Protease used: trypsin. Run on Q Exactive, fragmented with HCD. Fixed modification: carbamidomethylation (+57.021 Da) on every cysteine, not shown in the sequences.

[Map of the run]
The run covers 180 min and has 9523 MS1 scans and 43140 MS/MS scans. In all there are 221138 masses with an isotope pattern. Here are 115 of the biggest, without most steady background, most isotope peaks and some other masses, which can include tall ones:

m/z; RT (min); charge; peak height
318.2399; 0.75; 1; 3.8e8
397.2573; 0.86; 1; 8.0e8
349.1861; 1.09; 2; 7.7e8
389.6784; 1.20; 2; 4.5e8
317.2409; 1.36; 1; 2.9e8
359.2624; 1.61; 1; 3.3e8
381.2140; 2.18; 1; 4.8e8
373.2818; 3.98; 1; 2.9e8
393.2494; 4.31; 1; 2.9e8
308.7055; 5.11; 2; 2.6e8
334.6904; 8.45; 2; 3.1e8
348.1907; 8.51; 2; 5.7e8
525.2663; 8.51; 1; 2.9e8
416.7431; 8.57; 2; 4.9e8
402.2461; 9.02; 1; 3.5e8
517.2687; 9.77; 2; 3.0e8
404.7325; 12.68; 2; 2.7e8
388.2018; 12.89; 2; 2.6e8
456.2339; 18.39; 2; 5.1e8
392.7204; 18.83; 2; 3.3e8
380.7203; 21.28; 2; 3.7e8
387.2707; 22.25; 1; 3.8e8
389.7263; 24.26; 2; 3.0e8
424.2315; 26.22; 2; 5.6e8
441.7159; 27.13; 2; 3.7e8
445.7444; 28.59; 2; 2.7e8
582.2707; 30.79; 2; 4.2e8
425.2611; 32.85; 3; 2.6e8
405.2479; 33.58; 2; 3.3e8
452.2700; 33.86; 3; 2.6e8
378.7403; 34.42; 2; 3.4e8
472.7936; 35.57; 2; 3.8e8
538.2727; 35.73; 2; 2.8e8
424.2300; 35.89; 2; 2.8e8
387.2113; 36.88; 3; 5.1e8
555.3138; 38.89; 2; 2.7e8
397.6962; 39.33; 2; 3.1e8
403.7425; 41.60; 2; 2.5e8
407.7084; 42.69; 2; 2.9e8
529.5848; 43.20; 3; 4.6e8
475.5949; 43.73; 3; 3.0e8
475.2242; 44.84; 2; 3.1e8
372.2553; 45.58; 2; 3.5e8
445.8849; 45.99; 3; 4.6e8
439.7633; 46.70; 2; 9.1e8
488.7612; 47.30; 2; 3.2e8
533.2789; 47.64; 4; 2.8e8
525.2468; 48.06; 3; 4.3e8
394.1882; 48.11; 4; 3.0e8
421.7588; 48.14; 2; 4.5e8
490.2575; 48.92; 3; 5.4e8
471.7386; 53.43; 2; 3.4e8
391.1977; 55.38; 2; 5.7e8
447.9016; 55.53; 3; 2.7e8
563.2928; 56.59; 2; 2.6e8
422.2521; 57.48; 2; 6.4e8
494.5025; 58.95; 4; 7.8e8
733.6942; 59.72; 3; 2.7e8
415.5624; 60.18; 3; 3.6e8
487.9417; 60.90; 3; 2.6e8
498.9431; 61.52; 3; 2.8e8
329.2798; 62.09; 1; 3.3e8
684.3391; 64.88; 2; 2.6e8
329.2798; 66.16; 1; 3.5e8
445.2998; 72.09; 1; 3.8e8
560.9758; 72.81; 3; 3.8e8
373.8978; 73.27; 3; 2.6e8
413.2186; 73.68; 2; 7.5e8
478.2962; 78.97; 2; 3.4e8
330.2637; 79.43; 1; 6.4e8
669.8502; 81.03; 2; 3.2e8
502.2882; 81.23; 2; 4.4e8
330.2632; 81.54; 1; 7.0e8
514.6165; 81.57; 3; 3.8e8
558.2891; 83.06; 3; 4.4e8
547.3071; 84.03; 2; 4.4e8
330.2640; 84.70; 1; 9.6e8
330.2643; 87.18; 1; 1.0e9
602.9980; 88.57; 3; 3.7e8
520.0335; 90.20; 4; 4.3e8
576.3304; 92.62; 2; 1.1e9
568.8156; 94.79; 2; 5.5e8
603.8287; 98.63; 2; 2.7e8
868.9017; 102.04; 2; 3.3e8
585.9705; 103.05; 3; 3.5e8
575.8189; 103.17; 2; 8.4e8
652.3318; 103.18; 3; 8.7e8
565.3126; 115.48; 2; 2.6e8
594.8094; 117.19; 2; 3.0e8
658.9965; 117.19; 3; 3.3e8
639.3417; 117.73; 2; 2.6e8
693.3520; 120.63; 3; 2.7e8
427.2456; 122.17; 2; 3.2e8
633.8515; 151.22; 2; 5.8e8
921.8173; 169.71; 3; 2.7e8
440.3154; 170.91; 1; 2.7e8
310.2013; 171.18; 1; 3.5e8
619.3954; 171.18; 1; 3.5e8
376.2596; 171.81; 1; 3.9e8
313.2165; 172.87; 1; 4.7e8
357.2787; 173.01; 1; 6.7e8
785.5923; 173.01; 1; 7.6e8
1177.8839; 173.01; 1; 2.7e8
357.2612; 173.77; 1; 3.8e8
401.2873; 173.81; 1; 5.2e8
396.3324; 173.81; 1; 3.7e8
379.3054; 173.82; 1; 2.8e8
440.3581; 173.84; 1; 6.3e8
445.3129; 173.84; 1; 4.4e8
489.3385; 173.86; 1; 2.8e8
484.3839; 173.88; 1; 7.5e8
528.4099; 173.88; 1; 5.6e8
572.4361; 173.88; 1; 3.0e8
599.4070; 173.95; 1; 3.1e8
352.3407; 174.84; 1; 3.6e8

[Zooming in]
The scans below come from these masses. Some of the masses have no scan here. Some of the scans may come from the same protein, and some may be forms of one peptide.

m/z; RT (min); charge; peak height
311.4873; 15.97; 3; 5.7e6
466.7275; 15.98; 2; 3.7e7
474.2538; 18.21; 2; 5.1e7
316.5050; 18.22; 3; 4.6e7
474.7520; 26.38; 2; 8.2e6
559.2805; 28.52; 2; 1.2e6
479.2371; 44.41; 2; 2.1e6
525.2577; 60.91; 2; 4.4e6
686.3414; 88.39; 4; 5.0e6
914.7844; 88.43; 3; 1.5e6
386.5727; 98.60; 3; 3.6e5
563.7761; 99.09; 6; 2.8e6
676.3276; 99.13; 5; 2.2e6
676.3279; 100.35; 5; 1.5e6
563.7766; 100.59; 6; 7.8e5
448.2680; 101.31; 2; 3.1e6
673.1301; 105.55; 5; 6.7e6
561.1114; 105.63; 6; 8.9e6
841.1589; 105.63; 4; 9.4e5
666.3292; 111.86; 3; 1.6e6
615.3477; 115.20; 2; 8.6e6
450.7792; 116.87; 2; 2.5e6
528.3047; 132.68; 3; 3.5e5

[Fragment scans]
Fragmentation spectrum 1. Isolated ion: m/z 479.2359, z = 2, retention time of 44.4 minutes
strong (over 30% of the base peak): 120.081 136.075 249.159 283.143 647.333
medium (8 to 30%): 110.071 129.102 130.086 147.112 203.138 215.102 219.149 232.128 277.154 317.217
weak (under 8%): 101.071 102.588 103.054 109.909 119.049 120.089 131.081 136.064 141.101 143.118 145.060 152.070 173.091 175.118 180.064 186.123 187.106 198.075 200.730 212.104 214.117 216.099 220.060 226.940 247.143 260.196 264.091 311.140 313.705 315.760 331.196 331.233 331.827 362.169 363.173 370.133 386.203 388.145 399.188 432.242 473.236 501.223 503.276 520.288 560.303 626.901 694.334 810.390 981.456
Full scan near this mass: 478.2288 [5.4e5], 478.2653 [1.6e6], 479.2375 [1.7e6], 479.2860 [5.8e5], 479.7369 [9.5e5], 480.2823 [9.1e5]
Annotated peaks:
147.112 → y1
260.196 → y2
317.217 → y3
432.242 → y4
503.276 → y5
560.303 → y6
647.333 → y7
810.390 → y8
311.140 → b2
129.102 → y1-H2O
130.086 → y1-NH3
283.143 → a2
145.060 → internal-SG
216.099 → internal-SGA
120.081 → imm(F)
136.075 → imm(Y)
Sequence: FYSGADGLK [0.99]

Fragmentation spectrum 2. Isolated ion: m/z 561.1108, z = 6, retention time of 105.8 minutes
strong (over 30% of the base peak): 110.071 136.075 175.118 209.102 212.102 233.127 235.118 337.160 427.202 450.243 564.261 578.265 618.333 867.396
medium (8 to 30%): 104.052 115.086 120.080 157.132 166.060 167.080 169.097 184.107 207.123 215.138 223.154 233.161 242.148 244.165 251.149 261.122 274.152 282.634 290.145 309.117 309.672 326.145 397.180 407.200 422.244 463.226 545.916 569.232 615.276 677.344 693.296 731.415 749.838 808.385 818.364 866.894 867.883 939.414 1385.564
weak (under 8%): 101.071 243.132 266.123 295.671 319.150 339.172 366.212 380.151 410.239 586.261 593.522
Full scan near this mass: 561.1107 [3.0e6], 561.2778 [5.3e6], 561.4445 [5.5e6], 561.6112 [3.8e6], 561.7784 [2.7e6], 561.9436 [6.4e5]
Annotated peaks:
175.118 → y1
290.145 → y2
427.202 → y3
564.261 → y4
282.634 → y4++
677.344 → y5
339.172 → y5++
808.385 → y6
693.296 → y11++
749.838 → y12++
818.364 → y13++
545.916 → y13+++
866.894 → y14++
578.265 → y14+++
209.102 → b2
337.160 → b3
450.243 → b4
274.152 → b5++
618.333 → b6
309.672 → b6++
731.415 → b7
366.212 → b7++
319.150 → b3-H2O
169.097 → internal-PA
184.107 → internal-PN-CO
207.123 → internal-PH-CO
212.102 → internal-PN
215.138 → internal-LE-CO
223.154 → internal-HI-CO
233.127 → internal-PY-CO
235.118 → internal-PH
242.148 → internal-QL
243.132 → internal-LE
251.149 → internal-HI
261.122 → internal-PY
266.123 → internal-HQ
326.145 → internal-PNN
397.180 → internal-PNNA
410.239 → internal-QLPA
463.226 → internal-PHID
586.261 → internal-PYPNN
101.071 → imm(Q)
104.052 → imm(M)
110.071 → imm(H)
136.075 → imm(Y)
867.396 → y14++ M+1
Sequence: AHQLPALPYPNNALEPHIDETTMMIHHDR [0.99]

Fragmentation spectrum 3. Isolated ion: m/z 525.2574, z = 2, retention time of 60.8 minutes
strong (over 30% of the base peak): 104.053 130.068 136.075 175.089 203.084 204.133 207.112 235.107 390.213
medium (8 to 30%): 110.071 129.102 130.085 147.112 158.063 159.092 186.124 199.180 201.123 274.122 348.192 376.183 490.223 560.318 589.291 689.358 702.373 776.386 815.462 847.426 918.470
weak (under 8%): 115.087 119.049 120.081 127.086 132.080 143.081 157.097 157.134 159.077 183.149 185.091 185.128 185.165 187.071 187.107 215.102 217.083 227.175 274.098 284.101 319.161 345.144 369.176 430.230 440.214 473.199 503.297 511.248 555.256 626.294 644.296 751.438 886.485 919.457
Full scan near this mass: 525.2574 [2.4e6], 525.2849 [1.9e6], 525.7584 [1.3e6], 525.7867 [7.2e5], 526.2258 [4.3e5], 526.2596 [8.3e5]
Annotated peaks:
147.112 → y1
204.133 → y2
390.213 → y3
503.297 → y4
560.318 → y5
689.358 → y6
776.386 → y7
847.426 → y8
918.470 → y9
203.084 → b2
274.122 → b3
129.102 → y1-H2O
130.085 → y1-NH3
186.124 → y2-H2O
187.107 → y2-NH3
175.089 → a2
115.087 → internal-AA-CO
143.081 → internal-AA
159.077 → internal-AS
187.071 → internal-EG
217.083 → internal-SE
104.053 → imm(M)
159.092 → imm(W)
Sequence: MAASEGLWGK [0.99]

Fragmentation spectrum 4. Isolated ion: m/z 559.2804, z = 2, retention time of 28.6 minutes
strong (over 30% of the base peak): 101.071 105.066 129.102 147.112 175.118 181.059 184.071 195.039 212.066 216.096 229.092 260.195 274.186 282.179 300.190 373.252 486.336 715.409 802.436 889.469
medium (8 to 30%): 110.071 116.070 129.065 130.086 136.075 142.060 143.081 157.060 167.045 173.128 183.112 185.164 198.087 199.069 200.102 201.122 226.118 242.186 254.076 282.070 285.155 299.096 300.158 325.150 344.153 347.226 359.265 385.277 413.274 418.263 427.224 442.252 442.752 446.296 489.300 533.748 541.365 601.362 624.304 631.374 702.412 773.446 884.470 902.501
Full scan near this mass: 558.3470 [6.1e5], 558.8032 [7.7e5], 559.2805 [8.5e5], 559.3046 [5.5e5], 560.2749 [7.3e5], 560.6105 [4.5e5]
Annotated peaks:
175.118 → y1
274.186 → y2
373.252 → y3
486.336 → y4
601.362 → y5
715.409 → y6
802.436 → y7
889.469 → y8
229.092 → b2
212.066 → b2-NH3
299.096 → b3-NH3
Sequence: NNSSNDLVVR [0.99]

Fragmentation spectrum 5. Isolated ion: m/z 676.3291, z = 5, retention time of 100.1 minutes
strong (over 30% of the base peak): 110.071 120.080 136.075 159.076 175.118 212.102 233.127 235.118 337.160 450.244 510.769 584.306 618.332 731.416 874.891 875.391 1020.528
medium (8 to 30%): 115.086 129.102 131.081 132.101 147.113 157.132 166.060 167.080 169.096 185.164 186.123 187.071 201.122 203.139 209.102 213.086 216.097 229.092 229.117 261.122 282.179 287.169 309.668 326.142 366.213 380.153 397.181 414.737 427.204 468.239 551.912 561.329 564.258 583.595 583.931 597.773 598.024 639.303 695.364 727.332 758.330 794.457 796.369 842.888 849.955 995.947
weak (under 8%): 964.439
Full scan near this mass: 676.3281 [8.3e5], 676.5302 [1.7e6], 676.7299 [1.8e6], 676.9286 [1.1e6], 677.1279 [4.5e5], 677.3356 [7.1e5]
Annotated peaks:
175.118 → y1
427.204 → y3
564.258 → y4
874.891 → y14++
583.595 → y14+++
995.947 → y16++
796.369 → y20+++
209.102 → b2
337.160 → b3
450.244 → b4
618.332 → b6
309.668 → b6++
731.416 → b7
366.213 → b7++
414.737 → b8++
842.888 → y14-CH4SO++
282.179 → internal-LPA
326.142 → internal-PNN
397.181 → internal-PNNA
639.303 → internal-PNNALE
110.071 → imm(H)
136.075 → imm(Y)
583.931 → y14+++ M+1
875.391 → y14++ M+1
Sequence: AHQLPALPYPNNALEPHIDETTM(ox)MIHHDR [0.45]; alternatively AHQLPALPYPNNALEPHIDETTMM(ox)IHHDR [0.45]
The doubt is over which residue is modified.

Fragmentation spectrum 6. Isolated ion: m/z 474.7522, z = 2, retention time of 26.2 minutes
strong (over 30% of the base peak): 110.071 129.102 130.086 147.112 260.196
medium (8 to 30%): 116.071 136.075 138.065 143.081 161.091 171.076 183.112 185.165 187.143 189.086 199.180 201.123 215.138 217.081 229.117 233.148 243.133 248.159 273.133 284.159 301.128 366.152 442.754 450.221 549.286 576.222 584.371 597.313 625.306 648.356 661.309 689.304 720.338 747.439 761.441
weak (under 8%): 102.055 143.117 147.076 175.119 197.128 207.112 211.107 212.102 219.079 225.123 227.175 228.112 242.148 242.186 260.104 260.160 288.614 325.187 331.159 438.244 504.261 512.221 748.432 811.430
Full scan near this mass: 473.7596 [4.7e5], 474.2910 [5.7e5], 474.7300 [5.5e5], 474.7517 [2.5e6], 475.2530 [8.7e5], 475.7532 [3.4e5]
Annotated peaks:
147.112 → y1
260.196 → y2
811.430 → y7
301.128 → b2
260.104 → b4++
576.222 → b5
288.614 → b5++
689.304 → b6
129.102 → y1-H2O
130.086 → y1-NH3
242.186 → y2-H2O
584.371 → y6-CH4SO
747.439 → y7-CH4SO
512.221 → b5-CH4SO
625.306 → b6-CH4SO
273.133 → a2
661.309 → a6
442.754 → p-CH4SO++
242.148 → internal-AGI
110.071 → imm(H)
136.075 → imm(Y)
Sequence: HYM(ox)AGILK [0.99]

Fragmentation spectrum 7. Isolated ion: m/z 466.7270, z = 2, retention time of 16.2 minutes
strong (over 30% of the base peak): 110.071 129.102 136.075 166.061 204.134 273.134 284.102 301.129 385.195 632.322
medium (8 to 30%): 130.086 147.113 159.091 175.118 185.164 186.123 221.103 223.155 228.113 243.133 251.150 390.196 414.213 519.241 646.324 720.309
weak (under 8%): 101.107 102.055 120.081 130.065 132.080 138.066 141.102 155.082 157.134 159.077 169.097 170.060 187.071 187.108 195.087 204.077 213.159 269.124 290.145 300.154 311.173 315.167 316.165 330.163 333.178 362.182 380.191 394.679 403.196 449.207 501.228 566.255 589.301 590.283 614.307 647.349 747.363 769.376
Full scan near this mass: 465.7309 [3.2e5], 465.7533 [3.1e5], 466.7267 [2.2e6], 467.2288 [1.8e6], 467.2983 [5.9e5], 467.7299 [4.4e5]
Annotated peaks:
147.113 → y1
204.134 → y2
333.178 → y3
390.196 → y4
519.241 → y5
632.322 → y6
769.376 → y7
385.195 → y7++
301.129 → b2
414.213 → b3
129.102 → y1-H2O
130.086 → y1-NH3
186.123 → y2-H2O
187.108 → y2-NH3
315.167 → y3-H2O
501.228 → y5-H2O
614.307 → y6-H2O
273.134 → a2
159.077 → internal-EG-CO
187.071 → internal-EG
223.155 → internal-HL-CO
243.133 → internal-LE
251.150 → internal-HL
300.154 → internal-LEG
362.182 → internal-HLE-H2O
380.191 → internal-HLE
101.107 → imm(K)
102.055 → imm(E)
110.071 → imm(H)
136.075 → imm(Y)
Sequence: YHLEGEGK [0.99]

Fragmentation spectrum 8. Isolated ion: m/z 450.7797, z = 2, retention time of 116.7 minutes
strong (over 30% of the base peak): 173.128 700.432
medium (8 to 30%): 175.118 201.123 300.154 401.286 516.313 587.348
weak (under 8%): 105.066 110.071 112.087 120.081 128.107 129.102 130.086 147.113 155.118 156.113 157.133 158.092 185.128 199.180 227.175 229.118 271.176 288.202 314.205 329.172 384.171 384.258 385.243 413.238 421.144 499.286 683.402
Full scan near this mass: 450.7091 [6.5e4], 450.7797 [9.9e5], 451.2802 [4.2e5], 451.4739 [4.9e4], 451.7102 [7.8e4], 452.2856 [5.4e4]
Annotated peaks:
175.118 → y1
288.202 → y2
401.286 → y3
516.313 → y4
587.348 → y5
700.432 → y6
201.123 → b2
314.205 → b3
385.243 → b4
158.092 → y1-NH3
271.176 → y2-NH3
384.258 → y3-NH3
499.286 → y4-NH3
683.402 → y6-NH3
173.128 → a2
157.133 → internal-LA-CO
185.128 → internal-LA
199.180 → internal-IL-CO
227.175 → internal-IL
229.118 → internal-DI
300.154 → internal-LAD
413.238 → internal-ILAD
112.087 → imm(R-NH3)
Sequence: SILADILR [0.99]

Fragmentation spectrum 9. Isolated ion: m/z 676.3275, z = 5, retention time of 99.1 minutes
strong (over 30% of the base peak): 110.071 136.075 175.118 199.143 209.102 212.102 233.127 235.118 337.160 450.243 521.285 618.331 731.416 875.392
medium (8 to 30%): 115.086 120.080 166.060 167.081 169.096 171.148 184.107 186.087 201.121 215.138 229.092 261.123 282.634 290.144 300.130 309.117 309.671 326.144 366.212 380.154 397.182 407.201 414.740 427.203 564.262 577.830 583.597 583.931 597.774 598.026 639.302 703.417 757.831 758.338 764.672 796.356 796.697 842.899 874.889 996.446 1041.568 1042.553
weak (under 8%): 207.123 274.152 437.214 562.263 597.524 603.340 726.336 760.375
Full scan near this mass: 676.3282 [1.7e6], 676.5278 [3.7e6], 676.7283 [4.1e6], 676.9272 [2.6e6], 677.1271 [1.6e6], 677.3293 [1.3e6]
Against scan 2, the neutral mass is about 15.98 Da heavier. Shared peaks include scan 2's b6++, b7, b7++, y1, y2, y3, y4 and y4++. Shifted by that mass, divided by the ion's charge: scan 2's y12++ to 757.831, y14++ to 874.889, y14+++ to 583.597.
Annotated peaks:
175.118 → y1
290.144 → y2
427.203 → y3
564.262 → y4
282.634 → y4++
757.831 → y12++
874.889 → y14++
583.597 → y14+++
796.356 → y20+++
209.102 → b2
337.160 → b3
450.243 → b4
274.152 → b5++
618.331 → b6
309.671 → b6++
731.416 → b7
366.212 → b7++
414.740 → b8++
703.417 → a7
169.096 → internal-PA
184.107 → internal-PN-CO
186.087 → internal-NA
207.123 → internal-PH-CO
212.102 → internal-PN
229.092 → internal-NN
233.127 → internal-PY-CO
235.118 → internal-PH
261.123 → internal-PY
300.130 → internal-NNA
326.144 → internal-PNN
397.182 → internal-PNNA
639.302 → internal-PNNALE
110.071 → imm(H)
136.075 → imm(Y)
583.931 → y14+++ M+1
758.338 → y12++ M+1
796.697 → y20+++ M+1
875.392 → y14++ M+1
Sequence: AHQLPALPYPNNALEPHIDETTM(ox)MIHHDR [0.55]; alternatively AHQLPALPYPNNALEPHIDETTMM(ox)IHHDR [0.45]
The doubt is over which residue is modified.

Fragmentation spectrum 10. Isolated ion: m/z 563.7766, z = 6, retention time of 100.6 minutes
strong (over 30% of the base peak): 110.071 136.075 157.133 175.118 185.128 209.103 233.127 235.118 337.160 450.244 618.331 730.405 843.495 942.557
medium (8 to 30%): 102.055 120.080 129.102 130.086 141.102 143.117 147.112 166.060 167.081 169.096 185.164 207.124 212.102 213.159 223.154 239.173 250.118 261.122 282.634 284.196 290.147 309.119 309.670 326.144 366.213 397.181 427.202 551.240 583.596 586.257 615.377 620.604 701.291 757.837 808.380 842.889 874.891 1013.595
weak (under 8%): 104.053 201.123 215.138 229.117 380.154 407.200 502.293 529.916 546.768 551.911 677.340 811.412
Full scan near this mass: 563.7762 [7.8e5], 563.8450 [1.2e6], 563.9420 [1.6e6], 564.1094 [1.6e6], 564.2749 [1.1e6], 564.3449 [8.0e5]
Compared with scan 2, this peptide measures about 15.99 Da heavier. Recurring here: scan 2's b6++, b7++, y1, y2, y3, y4++, y5 and y6. Moved by the same mass, divided by the ion's charge: scan 2's y11++ to 701.291, y12++ to 757.837, y13+++ to 551.240, y14++ to 874.891, y14+++ to 583.596.
Annotated peaks:
175.118 → y1
290.147 → y2
427.202 → y3
282.634 → y4++
677.340 → y5
808.380 → y6
701.291 → y11++
757.837 → y12++
551.240 → y13+++
874.891 → y14++
583.596 → y14+++
209.103 → b2
337.160 → b3
450.244 → b4
618.331 → b6
309.670 → b6++
366.213 → b7++
842.889 → y14-CH4SO++
326.144 → internal-PNN
397.181 → internal-PNNA
586.257 → internal-PYPNN
102.055 → imm(E)
104.053 → imm(M)
110.071 → imm(H)
136.075 → imm(Y)
Sequence: AHQLPALPYPNNALEPHIDETTM(ox)MIHHDR [0.75]; alternatively AHQLPALPYPNNALEPHIDETTMM(ox)IHHDR [0.25]
The doubt is over which residue is modified.

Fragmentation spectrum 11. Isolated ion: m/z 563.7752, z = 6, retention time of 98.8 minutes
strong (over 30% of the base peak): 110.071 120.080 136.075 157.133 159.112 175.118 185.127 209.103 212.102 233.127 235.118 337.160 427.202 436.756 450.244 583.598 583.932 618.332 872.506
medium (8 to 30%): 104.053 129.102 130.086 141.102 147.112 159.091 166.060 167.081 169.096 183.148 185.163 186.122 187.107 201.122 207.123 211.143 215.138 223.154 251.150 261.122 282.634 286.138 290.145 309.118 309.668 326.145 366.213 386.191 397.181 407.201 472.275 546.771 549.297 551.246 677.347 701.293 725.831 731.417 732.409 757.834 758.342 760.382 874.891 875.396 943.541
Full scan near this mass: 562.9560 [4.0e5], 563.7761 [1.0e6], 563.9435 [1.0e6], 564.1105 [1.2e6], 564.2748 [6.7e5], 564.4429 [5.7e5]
Against scan 2, the neutral mass is about 15.99 Da heavier. Shared peaks include scan 2's b6++, b7, b7++, y1, y2, y3, y4++ and y5. Moved by the same mass, divided by the ion's charge: scan 2's y11++ to 701.293, y12++ to 757.834, y13+++ to 551.246, y14++ to 874.891, y14+++ to 583.598.
Annotated peaks:
175.118 → y1
290.145 → y2
427.202 → y3
282.634 → y4++
677.347 → y5
701.293 → y11++
757.834 → y12++
551.246 → y13+++
874.891 → y14++
583.598 → y14+++
209.103 → b2
337.160 → b3
450.244 → b4
618.332 → b6
309.668 → b6++
731.417 → b7
366.213 → b7++
141.102 → internal-PA-CO
157.133 → internal-AL-CO
169.096 → internal-PA
183.148 → internal-LP-CO
185.127 → internal-AL
207.123 → internal-PH-CO
211.143 → internal-LP
212.102 → internal-PN
223.154 → internal-HI-CO
233.127 → internal-PY-CO
235.118 → internal-PH
251.150 → internal-HI
261.122 → internal-PY
326.145 → internal-PNN
397.181 → internal-PNNA
104.053 → imm(M)
110.071 → imm(H)
136.075 → imm(Y)
583.932 → y14+++ M+1
758.342 → y12++ M+1
875.396 → y14++ M+1
Sequence: AHQLPALPYPNNALEPHIDETTM(ox)MIHHDR [0.50]; alternatively AHQLPALPYPNNALEPHIDETTMM(ox)IHHDR [0.45]
The doubt is over which residue is modified.

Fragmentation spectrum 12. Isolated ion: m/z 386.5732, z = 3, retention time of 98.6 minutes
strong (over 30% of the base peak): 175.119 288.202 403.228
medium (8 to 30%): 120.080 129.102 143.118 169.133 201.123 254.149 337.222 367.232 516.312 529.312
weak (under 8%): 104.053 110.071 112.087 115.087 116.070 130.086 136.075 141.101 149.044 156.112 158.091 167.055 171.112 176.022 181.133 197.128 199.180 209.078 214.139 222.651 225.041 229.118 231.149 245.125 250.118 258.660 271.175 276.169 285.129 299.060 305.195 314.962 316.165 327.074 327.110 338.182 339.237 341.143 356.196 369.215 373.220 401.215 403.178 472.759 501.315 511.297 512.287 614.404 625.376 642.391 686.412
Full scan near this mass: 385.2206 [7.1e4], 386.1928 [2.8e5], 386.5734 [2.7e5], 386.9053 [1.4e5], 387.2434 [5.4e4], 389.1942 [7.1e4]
Annotated peaks:
175.119 → y1
288.202 → y2
403.228 → y3
516.312 → y4
258.660 → y4++
686.412 → y6
276.169 → b2
373.220 → b3
529.312 → b5
642.391 → b6
158.091 → y1-NH3
271.175 → y2-NH3
356.196 → b3-NH3
511.297 → b5-H2O
512.287 → b5-NH3
501.315 → a5
614.404 → a6
143.118 → internal-GI-CO
169.133 → internal-PV-CO
171.112 → internal-GI
197.128 → internal-PV
201.123 → internal-ID-CO
229.118 → internal-ID
245.125 → internal-FP
254.149 → internal-PVG
367.232 → internal-PVGI
401.215 → internal-FPVG
112.087 → imm(R-NH3)
120.080 → imm(F)
Sequence: KFPVGIIDLR [0.99]

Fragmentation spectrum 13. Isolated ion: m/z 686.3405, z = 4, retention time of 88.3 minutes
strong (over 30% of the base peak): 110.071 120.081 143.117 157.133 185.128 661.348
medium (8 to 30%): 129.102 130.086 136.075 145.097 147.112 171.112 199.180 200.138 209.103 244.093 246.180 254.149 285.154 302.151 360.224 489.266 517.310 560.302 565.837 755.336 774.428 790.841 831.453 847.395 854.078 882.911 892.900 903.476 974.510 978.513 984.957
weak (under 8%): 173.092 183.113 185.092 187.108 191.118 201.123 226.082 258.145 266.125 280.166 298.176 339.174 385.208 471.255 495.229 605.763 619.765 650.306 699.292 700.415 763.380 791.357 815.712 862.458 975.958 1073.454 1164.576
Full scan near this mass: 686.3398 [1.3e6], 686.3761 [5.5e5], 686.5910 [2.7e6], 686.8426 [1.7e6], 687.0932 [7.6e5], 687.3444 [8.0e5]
Annotated peaks:
147.112 → y1
246.180 → y2
360.224 → y3
489.266 → y4
560.302 → y5
661.348 → y6
774.428 → y7
831.453 → y8
978.513 → y9
1164.576 → y11
975.958 → y18++
815.712 → y23+++
185.128 → b2
847.395 → b16++
882.911 → b17++
984.957 → b19++
129.102 → y1-H2O
130.086 → y1-NH3
471.255 → y4-H2O
157.133 → a2
143.117 → internal-GI-CO
145.097 → internal-TA-CO
171.112 → internal-GI
173.092 → internal-TA
183.113 → internal-IS-H2O
201.123 → internal-IS
209.103 → internal-AH
226.082 → internal-EN-H2O
244.093 → internal-EN
266.125 → internal-HQ
110.071 → imm(H)
120.081 → imm(F)
136.075 → imm(Y)
Sequence: ALISAAHQYESAQHADAFGITAENVK [0.99]

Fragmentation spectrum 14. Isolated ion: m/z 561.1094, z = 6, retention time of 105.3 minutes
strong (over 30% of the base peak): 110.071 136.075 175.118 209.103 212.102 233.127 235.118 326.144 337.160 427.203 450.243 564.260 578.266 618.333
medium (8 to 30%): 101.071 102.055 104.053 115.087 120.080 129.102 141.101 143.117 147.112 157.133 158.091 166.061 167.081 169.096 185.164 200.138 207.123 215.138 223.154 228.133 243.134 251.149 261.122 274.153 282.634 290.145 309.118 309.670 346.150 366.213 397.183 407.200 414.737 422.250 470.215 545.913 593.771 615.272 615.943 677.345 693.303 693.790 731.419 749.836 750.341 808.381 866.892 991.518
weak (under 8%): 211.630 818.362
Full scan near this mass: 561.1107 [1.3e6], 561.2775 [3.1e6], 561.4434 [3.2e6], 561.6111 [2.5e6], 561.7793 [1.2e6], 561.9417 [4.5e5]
The same precursor as scan 2. Recurring here: that scan's y5, y6, y11++, y12++, y13++, y13+++, y14++ and y14+++.
Annotated peaks:
175.118 → y1
290.145 → y2
427.203 → y3
564.260 → y4
282.634 → y4++
677.345 → y5
808.381 → y6
470.215 → y7++
693.303 → y11++
749.836 → y12++
818.362 → y13++
545.913 → y13+++
866.892 → y14++
578.266 → y14+++
209.103 → b2
337.160 → b3
450.243 → b4
274.153 → b5++
618.333 → b6
309.670 → b6++
731.419 → b7
366.213 → b7++
414.737 → b8++
158.091 → y1-NH3
422.250 → a4
141.101 → internal-PA-CO
169.096 → internal-PA
207.123 → internal-PH-CO
212.102 → internal-PN
215.138 → internal-LE-CO
223.154 → internal-HI-CO
233.127 → internal-PY-CO
235.118 → internal-PH
243.134 → internal-LE
251.149 → internal-HI
261.122 → internal-PY
326.144 → internal-PNN
397.183 → internal-PNNA
101.071 → imm(Q)
102.055 → imm(E)
104.053 → imm(M)
110.071 → imm(H)
136.075 → imm(Y)
750.341 → y12++ M+1
Sequence: AHQLPALPYPNNALEPHIDETTMMIHHDR [0.99]

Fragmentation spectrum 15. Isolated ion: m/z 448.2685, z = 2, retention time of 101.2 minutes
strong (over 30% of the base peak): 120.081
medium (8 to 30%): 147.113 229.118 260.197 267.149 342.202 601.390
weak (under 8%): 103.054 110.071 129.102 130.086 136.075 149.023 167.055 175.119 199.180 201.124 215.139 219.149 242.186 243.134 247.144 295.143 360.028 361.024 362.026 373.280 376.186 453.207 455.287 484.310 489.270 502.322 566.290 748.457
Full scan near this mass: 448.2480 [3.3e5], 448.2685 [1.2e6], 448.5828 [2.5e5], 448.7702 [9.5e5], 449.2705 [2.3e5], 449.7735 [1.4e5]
Annotated peaks:
147.113 → y1
260.197 → y2
373.280 → y3
502.322 → y4
601.390 → y5
748.457 → y6
295.143 → b2
129.102 → y1-H2O
130.086 → y1-NH3
242.186 → y2-H2O
484.310 → y4-H2O
267.149 → a2
201.124 → internal-VE-CO
215.139 → internal-EI-CO
219.149 → internal-FV-CO
229.118 → internal-VE
243.134 → internal-EI
247.144 → internal-FV
342.202 → internal-VEI
376.186 → internal-FVE
455.287 → internal-VEII
489.270 → internal-FVEI
120.081 → imm(F)
Sequence: FFVEIIK [0.99]

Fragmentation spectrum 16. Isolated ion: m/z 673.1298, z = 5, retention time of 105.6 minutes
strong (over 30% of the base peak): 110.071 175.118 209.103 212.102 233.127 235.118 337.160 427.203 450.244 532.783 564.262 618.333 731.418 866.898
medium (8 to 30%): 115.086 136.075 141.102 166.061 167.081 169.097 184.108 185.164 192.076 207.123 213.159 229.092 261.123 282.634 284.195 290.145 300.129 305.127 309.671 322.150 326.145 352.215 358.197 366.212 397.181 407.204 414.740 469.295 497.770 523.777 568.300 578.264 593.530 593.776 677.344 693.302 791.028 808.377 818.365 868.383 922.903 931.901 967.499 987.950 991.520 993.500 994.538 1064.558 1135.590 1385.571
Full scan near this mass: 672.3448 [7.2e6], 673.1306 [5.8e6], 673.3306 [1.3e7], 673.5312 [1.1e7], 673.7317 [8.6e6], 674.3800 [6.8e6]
The same neutral mass as scan 14, at another charge and at about the same time. Shared peaks include scan 14's y3, y4, y4++, y5, y11++, y13++, y14++ and y14+++.
Annotated peaks:
175.118 → y1
290.145 → y2
427.203 → y3
564.262 → y4
282.634 → y4++
677.344 → y5
693.302 → y11++
818.365 → y13++
866.898 → y14++
578.264 → y14+++
987.950 → y16++
791.028 → y20+++
209.103 → b2
337.160 → b3
450.244 → b4
618.333 → b6
309.671 → b6++
731.418 → b7
366.212 → b7++
414.740 → b8++
922.903 → y15-NH3++
141.102 → internal-PA-CO
169.097 → internal-PA
184.108 → internal-PN-CO
207.123 → internal-PH-CO
212.102 → internal-PN
229.092 → internal-NN
233.127 → internal-PY-CO
235.118 → internal-PH
261.123 → internal-PY
300.129 → internal-NNA
326.145 → internal-PNN
397.181 → internal-PNNA
110.071 → imm(H)
136.075 → imm(Y)
Sequence: AHQLPALPYPNNALEPHIDETTMMIHHDR [0.99]

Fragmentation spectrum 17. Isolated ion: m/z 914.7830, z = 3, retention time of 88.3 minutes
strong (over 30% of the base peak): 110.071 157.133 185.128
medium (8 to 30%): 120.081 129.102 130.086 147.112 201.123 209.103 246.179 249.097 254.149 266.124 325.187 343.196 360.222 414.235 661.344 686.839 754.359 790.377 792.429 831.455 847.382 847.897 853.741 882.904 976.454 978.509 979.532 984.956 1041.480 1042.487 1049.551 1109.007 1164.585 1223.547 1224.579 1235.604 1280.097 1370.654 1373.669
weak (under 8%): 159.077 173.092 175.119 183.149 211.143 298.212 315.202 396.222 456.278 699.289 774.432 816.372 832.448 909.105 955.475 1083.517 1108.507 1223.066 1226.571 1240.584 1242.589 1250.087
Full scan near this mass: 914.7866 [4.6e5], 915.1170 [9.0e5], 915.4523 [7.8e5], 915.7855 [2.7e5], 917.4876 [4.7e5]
The same neutral mass as scan 13, in a different charge state and at about the same time. Recurring here: scan 13's y1, y2, y3, y6, y7, y8, y9 and y11.
Annotated peaks:
147.112 → y1
246.179 → y2
360.222 → y3
661.344 → y6
774.432 → y7
831.455 → y8
978.509 → y9
1049.551 → y10
1164.585 → y11
1235.604 → y12
686.839 → y13++
1108.507 → y20++
1223.066 → y23++
185.128 → b2
298.212 → b3
456.278 → b5
792.429 → b8
955.475 → b9
1242.589 → b12
1370.654 → b13
754.359 → b14++
847.382 → b16++
882.904 → b17++
984.956 → b19++
1041.480 → b20++
129.102 → y1-H2O
130.086 → y1-NH3
343.196 → y3-NH3
1224.579 → b12-H2O
976.454 → b19-NH3++
1083.517 → b21-NH3++
1240.584 → b24-NH3++
157.133 → a2
909.105 → p-NH3+++
159.077 → internal-SA
173.092 → internal-TA
201.123 → internal-IS
209.103 → internal-AH
266.124 → internal-HQ
110.071 → imm(H)
120.081 → imm(F)
Sequence: ALISAAHQYESAQHADAFGITAENVK [0.99]

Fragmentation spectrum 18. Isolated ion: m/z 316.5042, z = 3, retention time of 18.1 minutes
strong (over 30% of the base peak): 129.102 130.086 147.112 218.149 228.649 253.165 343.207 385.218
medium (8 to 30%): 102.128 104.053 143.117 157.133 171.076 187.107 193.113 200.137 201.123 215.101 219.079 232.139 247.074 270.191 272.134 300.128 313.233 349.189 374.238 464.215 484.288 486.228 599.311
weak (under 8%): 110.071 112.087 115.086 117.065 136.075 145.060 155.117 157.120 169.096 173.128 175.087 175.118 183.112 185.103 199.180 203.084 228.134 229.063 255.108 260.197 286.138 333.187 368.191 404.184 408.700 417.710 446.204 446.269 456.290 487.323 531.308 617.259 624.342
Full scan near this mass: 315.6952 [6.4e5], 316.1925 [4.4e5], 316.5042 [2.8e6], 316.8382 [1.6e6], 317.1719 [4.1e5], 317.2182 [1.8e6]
Annotated peaks:
147.112 → y1
218.149 → y2
349.189 → y3
464.215 → y4
417.710 → y7++
270.191 → b2
385.218 → b3
193.113 → b3++
484.288 → b4
599.311 → b5
129.102 → y1-H2O
130.086 → y1-NH3
200.137 → y2-H2O
201.123 → y2-NH3
446.204 → y4-H2O
408.700 → y7-H2O++
253.165 → b2-NH3
368.191 → b3-NH3
456.290 → a4
187.107 → internal-DV-CO
203.084 → internal-MA
215.101 → internal-DV
219.079 → internal-DM-CO
247.074 → internal-DM
272.134 → internal-RD
486.228 → internal-RDVD
104.053 → imm(M)
112.087 → imm(R-NH3)
Sequence: IRDVDMAK [0.99]

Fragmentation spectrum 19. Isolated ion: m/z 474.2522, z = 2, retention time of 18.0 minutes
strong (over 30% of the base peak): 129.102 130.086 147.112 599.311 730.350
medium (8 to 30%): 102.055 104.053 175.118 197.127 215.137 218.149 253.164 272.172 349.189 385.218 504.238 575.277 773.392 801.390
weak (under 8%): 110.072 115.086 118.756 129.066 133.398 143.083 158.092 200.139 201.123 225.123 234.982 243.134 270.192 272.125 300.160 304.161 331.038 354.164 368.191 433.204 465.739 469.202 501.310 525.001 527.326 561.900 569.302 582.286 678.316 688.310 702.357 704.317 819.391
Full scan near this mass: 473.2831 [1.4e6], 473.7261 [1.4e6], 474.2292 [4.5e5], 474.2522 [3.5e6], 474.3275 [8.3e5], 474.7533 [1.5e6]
Same neutral mass as scan 18, at another charge and at about the same time. Recurring here: scan 18's b2, b3, b5, y1, y2 and y3.
Annotated peaks:
147.112 → y1
218.149 → y2
349.189 → y3
678.316 → y6
270.192 → b2
385.218 → b3
599.311 → b5
300.160 → b5++
730.350 → b6
801.390 → b7
129.102 → y1-H2O
130.086 → y1-NH3
200.139 → y2-H2O
201.123 → y2-NH3
253.164 → b2-NH3
368.191 → b3-NH3
582.286 → b5-NH3
702.357 → a6
773.392 → a7
465.739 → p-NH3++
104.053 → imm(M)
Sequence: IRDVDMAK [0.99]
Probably co-isolated: ELEAAEER (2+, m/z 473.73): y1 175.118, b2 243.134, y2 304.161, y3 433.204, y4 504.238, y5 575.277, y6 704.317

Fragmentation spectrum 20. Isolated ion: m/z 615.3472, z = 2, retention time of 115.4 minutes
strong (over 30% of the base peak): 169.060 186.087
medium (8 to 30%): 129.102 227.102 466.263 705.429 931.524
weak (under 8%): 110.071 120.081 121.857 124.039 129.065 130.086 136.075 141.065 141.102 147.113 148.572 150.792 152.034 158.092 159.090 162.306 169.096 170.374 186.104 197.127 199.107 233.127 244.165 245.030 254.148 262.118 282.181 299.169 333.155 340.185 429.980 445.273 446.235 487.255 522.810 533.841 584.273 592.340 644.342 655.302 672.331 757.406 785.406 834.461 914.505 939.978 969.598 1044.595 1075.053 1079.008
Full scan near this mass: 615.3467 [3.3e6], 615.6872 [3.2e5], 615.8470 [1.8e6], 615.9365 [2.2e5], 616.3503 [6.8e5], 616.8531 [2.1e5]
Annotated peaks:
147.113 → y1
445.273 → y4
592.340 → y5
705.429 → y6
834.461 → y7
931.524 → y8
466.263 → y8++
1044.595 → y9
522.810 → y9++
186.087 → b2
299.169 → b3
785.406 → b7
129.102 → y1-H2O
130.086 → y1-NH3
914.505 → y8-NH3
169.060 → b2-NH3
158.092 → a2
199.107 → internal-PE-CO
227.102 → internal-PE
262.118 → internal-FN
333.155 → internal-FNA
340.185 → internal-LPE
446.235 → internal-IFNA
487.255 → internal-PEIF
672.331 → internal-PEIFNA
120.081 → imm(F)
Sequence: GQLPEIFNAIK [0.99]

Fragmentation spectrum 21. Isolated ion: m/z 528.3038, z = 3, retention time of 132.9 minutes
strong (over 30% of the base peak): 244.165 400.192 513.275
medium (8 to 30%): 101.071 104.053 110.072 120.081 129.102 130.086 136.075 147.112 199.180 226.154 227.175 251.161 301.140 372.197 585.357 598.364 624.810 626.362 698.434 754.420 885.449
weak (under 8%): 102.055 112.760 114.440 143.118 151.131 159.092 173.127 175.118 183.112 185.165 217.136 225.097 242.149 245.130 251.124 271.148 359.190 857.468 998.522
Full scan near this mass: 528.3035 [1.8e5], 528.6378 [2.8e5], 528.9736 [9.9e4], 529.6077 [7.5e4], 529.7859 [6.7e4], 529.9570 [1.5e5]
Annotated peaks:
147.112 → y1
244.165 → y2
359.190 → y3
585.357 → y5
698.434 → y6
271.148 → b2
400.192 → b3
513.275 → b4
626.362 → b5
754.420 → b6
885.449 → b7
129.102 → y1-H2O
130.086 → y1-NH3
226.154 → y2-H2O
372.197 → a3
598.364 → a5
199.180 → internal-IL-CO
217.136 → internal-ML-CO
227.175 → internal-IL
242.149 → internal-LQ
245.130 → internal-ML
101.071 → imm(Q)
102.055 → imm(E)
104.053 → imm(M)
Sequence: RNEILQMLLLDPK [0.99]

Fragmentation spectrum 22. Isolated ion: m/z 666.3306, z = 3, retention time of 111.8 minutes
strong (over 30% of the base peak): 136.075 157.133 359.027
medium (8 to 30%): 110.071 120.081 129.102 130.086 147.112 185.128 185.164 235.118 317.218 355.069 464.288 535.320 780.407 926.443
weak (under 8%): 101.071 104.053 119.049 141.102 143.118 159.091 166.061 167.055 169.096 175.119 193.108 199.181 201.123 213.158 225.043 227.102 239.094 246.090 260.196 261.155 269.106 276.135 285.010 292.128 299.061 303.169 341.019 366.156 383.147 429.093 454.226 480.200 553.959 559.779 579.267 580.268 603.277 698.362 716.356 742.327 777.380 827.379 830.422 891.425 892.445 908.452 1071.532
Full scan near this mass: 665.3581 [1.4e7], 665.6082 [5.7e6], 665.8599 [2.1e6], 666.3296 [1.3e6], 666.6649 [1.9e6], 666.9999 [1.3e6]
Annotated peaks:
147.112 → y1
260.196 → y2
317.218 → y3
464.288 → y4
535.320 → y5
780.407 → y7
908.452 → y8
1071.532 → y9
185.128 → b2
827.379 → b7
926.443 → b8
129.102 → y1-H2O
130.086 → y1-NH3
891.425 → y8-NH3
157.133 → a2
235.118 → internal-PH
246.090 → internal-MN
269.106 → internal-HM
276.135 → internal-AFG
292.128 → internal-YQ
366.156 → internal-PHM
383.147 → internal-HMN
480.200 → internal-PHMN
579.267 → internal-PHMNV
742.327 → internal-PHMNVY
101.071 → imm(Q)
104.053 → imm(M)
110.071 → imm(H)
120.081 → imm(F)
136.075 → imm(Y)
Sequence: ALYPHMNVYQNMAFGLK [0.99]

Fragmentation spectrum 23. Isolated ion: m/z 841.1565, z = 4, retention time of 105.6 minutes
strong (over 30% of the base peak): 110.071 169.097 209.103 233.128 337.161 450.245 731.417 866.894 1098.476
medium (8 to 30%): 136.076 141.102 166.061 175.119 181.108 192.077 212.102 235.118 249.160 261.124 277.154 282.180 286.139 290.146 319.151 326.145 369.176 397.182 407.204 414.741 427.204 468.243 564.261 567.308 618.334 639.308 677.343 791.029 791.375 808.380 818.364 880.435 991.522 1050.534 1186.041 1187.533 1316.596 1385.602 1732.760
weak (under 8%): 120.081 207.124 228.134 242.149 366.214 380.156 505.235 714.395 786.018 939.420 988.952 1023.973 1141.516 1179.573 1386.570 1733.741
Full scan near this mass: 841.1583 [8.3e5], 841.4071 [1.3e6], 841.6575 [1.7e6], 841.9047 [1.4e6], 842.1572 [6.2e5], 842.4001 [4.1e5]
Same neutral mass as scan 16, in a different charge state and at about the same time. The peaks in common include that scan's y1, y2, y3, y4, y5, y13++, y14++ and y20+++.
Annotated peaks:
175.119 → y1
290.146 → y2
427.204 → y3
564.261 → y4
677.343 → y5
808.380 → y6
939.420 → y7
1141.516 → y9
1385.602 → y11
818.364 → y13++
1732.760 → y14
866.894 → y14++
1186.041 → y20++
791.029 → y20+++
209.103 → b2
337.161 → b3
450.245 → b4
618.334 → b6
731.417 → b7
366.214 → b7++
414.741 → b8++
991.522 → b9
319.151 → b3-H2O
714.395 → b7-NH3
181.108 → a2
141.102 → internal-PA-CO
169.097 → internal-PA
207.124 → internal-PH-CO
212.102 → internal-PN
233.128 → internal-PY-CO
235.118 → internal-PH
242.149 → internal-QL
261.124 → internal-PY
282.180 → internal-LPA
326.145 → internal-PNN
397.182 → internal-PNNA
639.308 → internal-PNNALE
110.071 → imm(H)
136.076 → imm(Y)
Sequence: AHQLPALPYPNNALEPHIDETTMMIHHDR [0.99]

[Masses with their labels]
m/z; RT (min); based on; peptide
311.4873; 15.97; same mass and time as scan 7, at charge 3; YHLEGEGK
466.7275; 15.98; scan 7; YHLEGEGK
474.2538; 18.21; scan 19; IRDVDMAK
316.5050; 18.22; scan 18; IRDVDMAK
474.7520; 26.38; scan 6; HYM(ox)AGILK
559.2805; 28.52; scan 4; NNSSNDLVVR
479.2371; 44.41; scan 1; FYSGADGLK
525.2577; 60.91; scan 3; MAASEGLWGK
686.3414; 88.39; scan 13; ALISAAHQYESAQHADAFGITAENVK
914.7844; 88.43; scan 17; ALISAAHQYESAQHADAFGITAENVK
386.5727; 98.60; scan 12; KFPVGIIDLR
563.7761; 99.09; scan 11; AHQLPALPYPNNALEPHIDETTM(ox)MIHHDR (site uncertain)
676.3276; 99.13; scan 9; AHQLPALPYPNNALEPHIDETTM(ox)MIHHDR (site uncertain)
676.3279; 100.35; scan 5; AHQLPALPYPNNALEPHIDETTM(ox)MIHHDR (site uncertain)
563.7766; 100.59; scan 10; AHQLPALPYPNNALEPHIDETTM(ox)MIHHDR (site uncertain)
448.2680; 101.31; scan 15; FFVEIIK
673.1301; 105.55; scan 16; AHQLPALPYPNNALEPHIDETTMMIHHDR
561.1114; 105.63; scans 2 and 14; AHQLPALPYPNNALEPHIDETTMMIHHDR
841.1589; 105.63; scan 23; AHQLPALPYPNNALEPHIDETTMMIHHDR
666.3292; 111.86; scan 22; ALYPHMNVYQNMAFGLK
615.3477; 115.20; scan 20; GQLPEIFNAIK
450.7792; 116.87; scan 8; SILADILR
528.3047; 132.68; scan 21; RNEILQMLLLDPK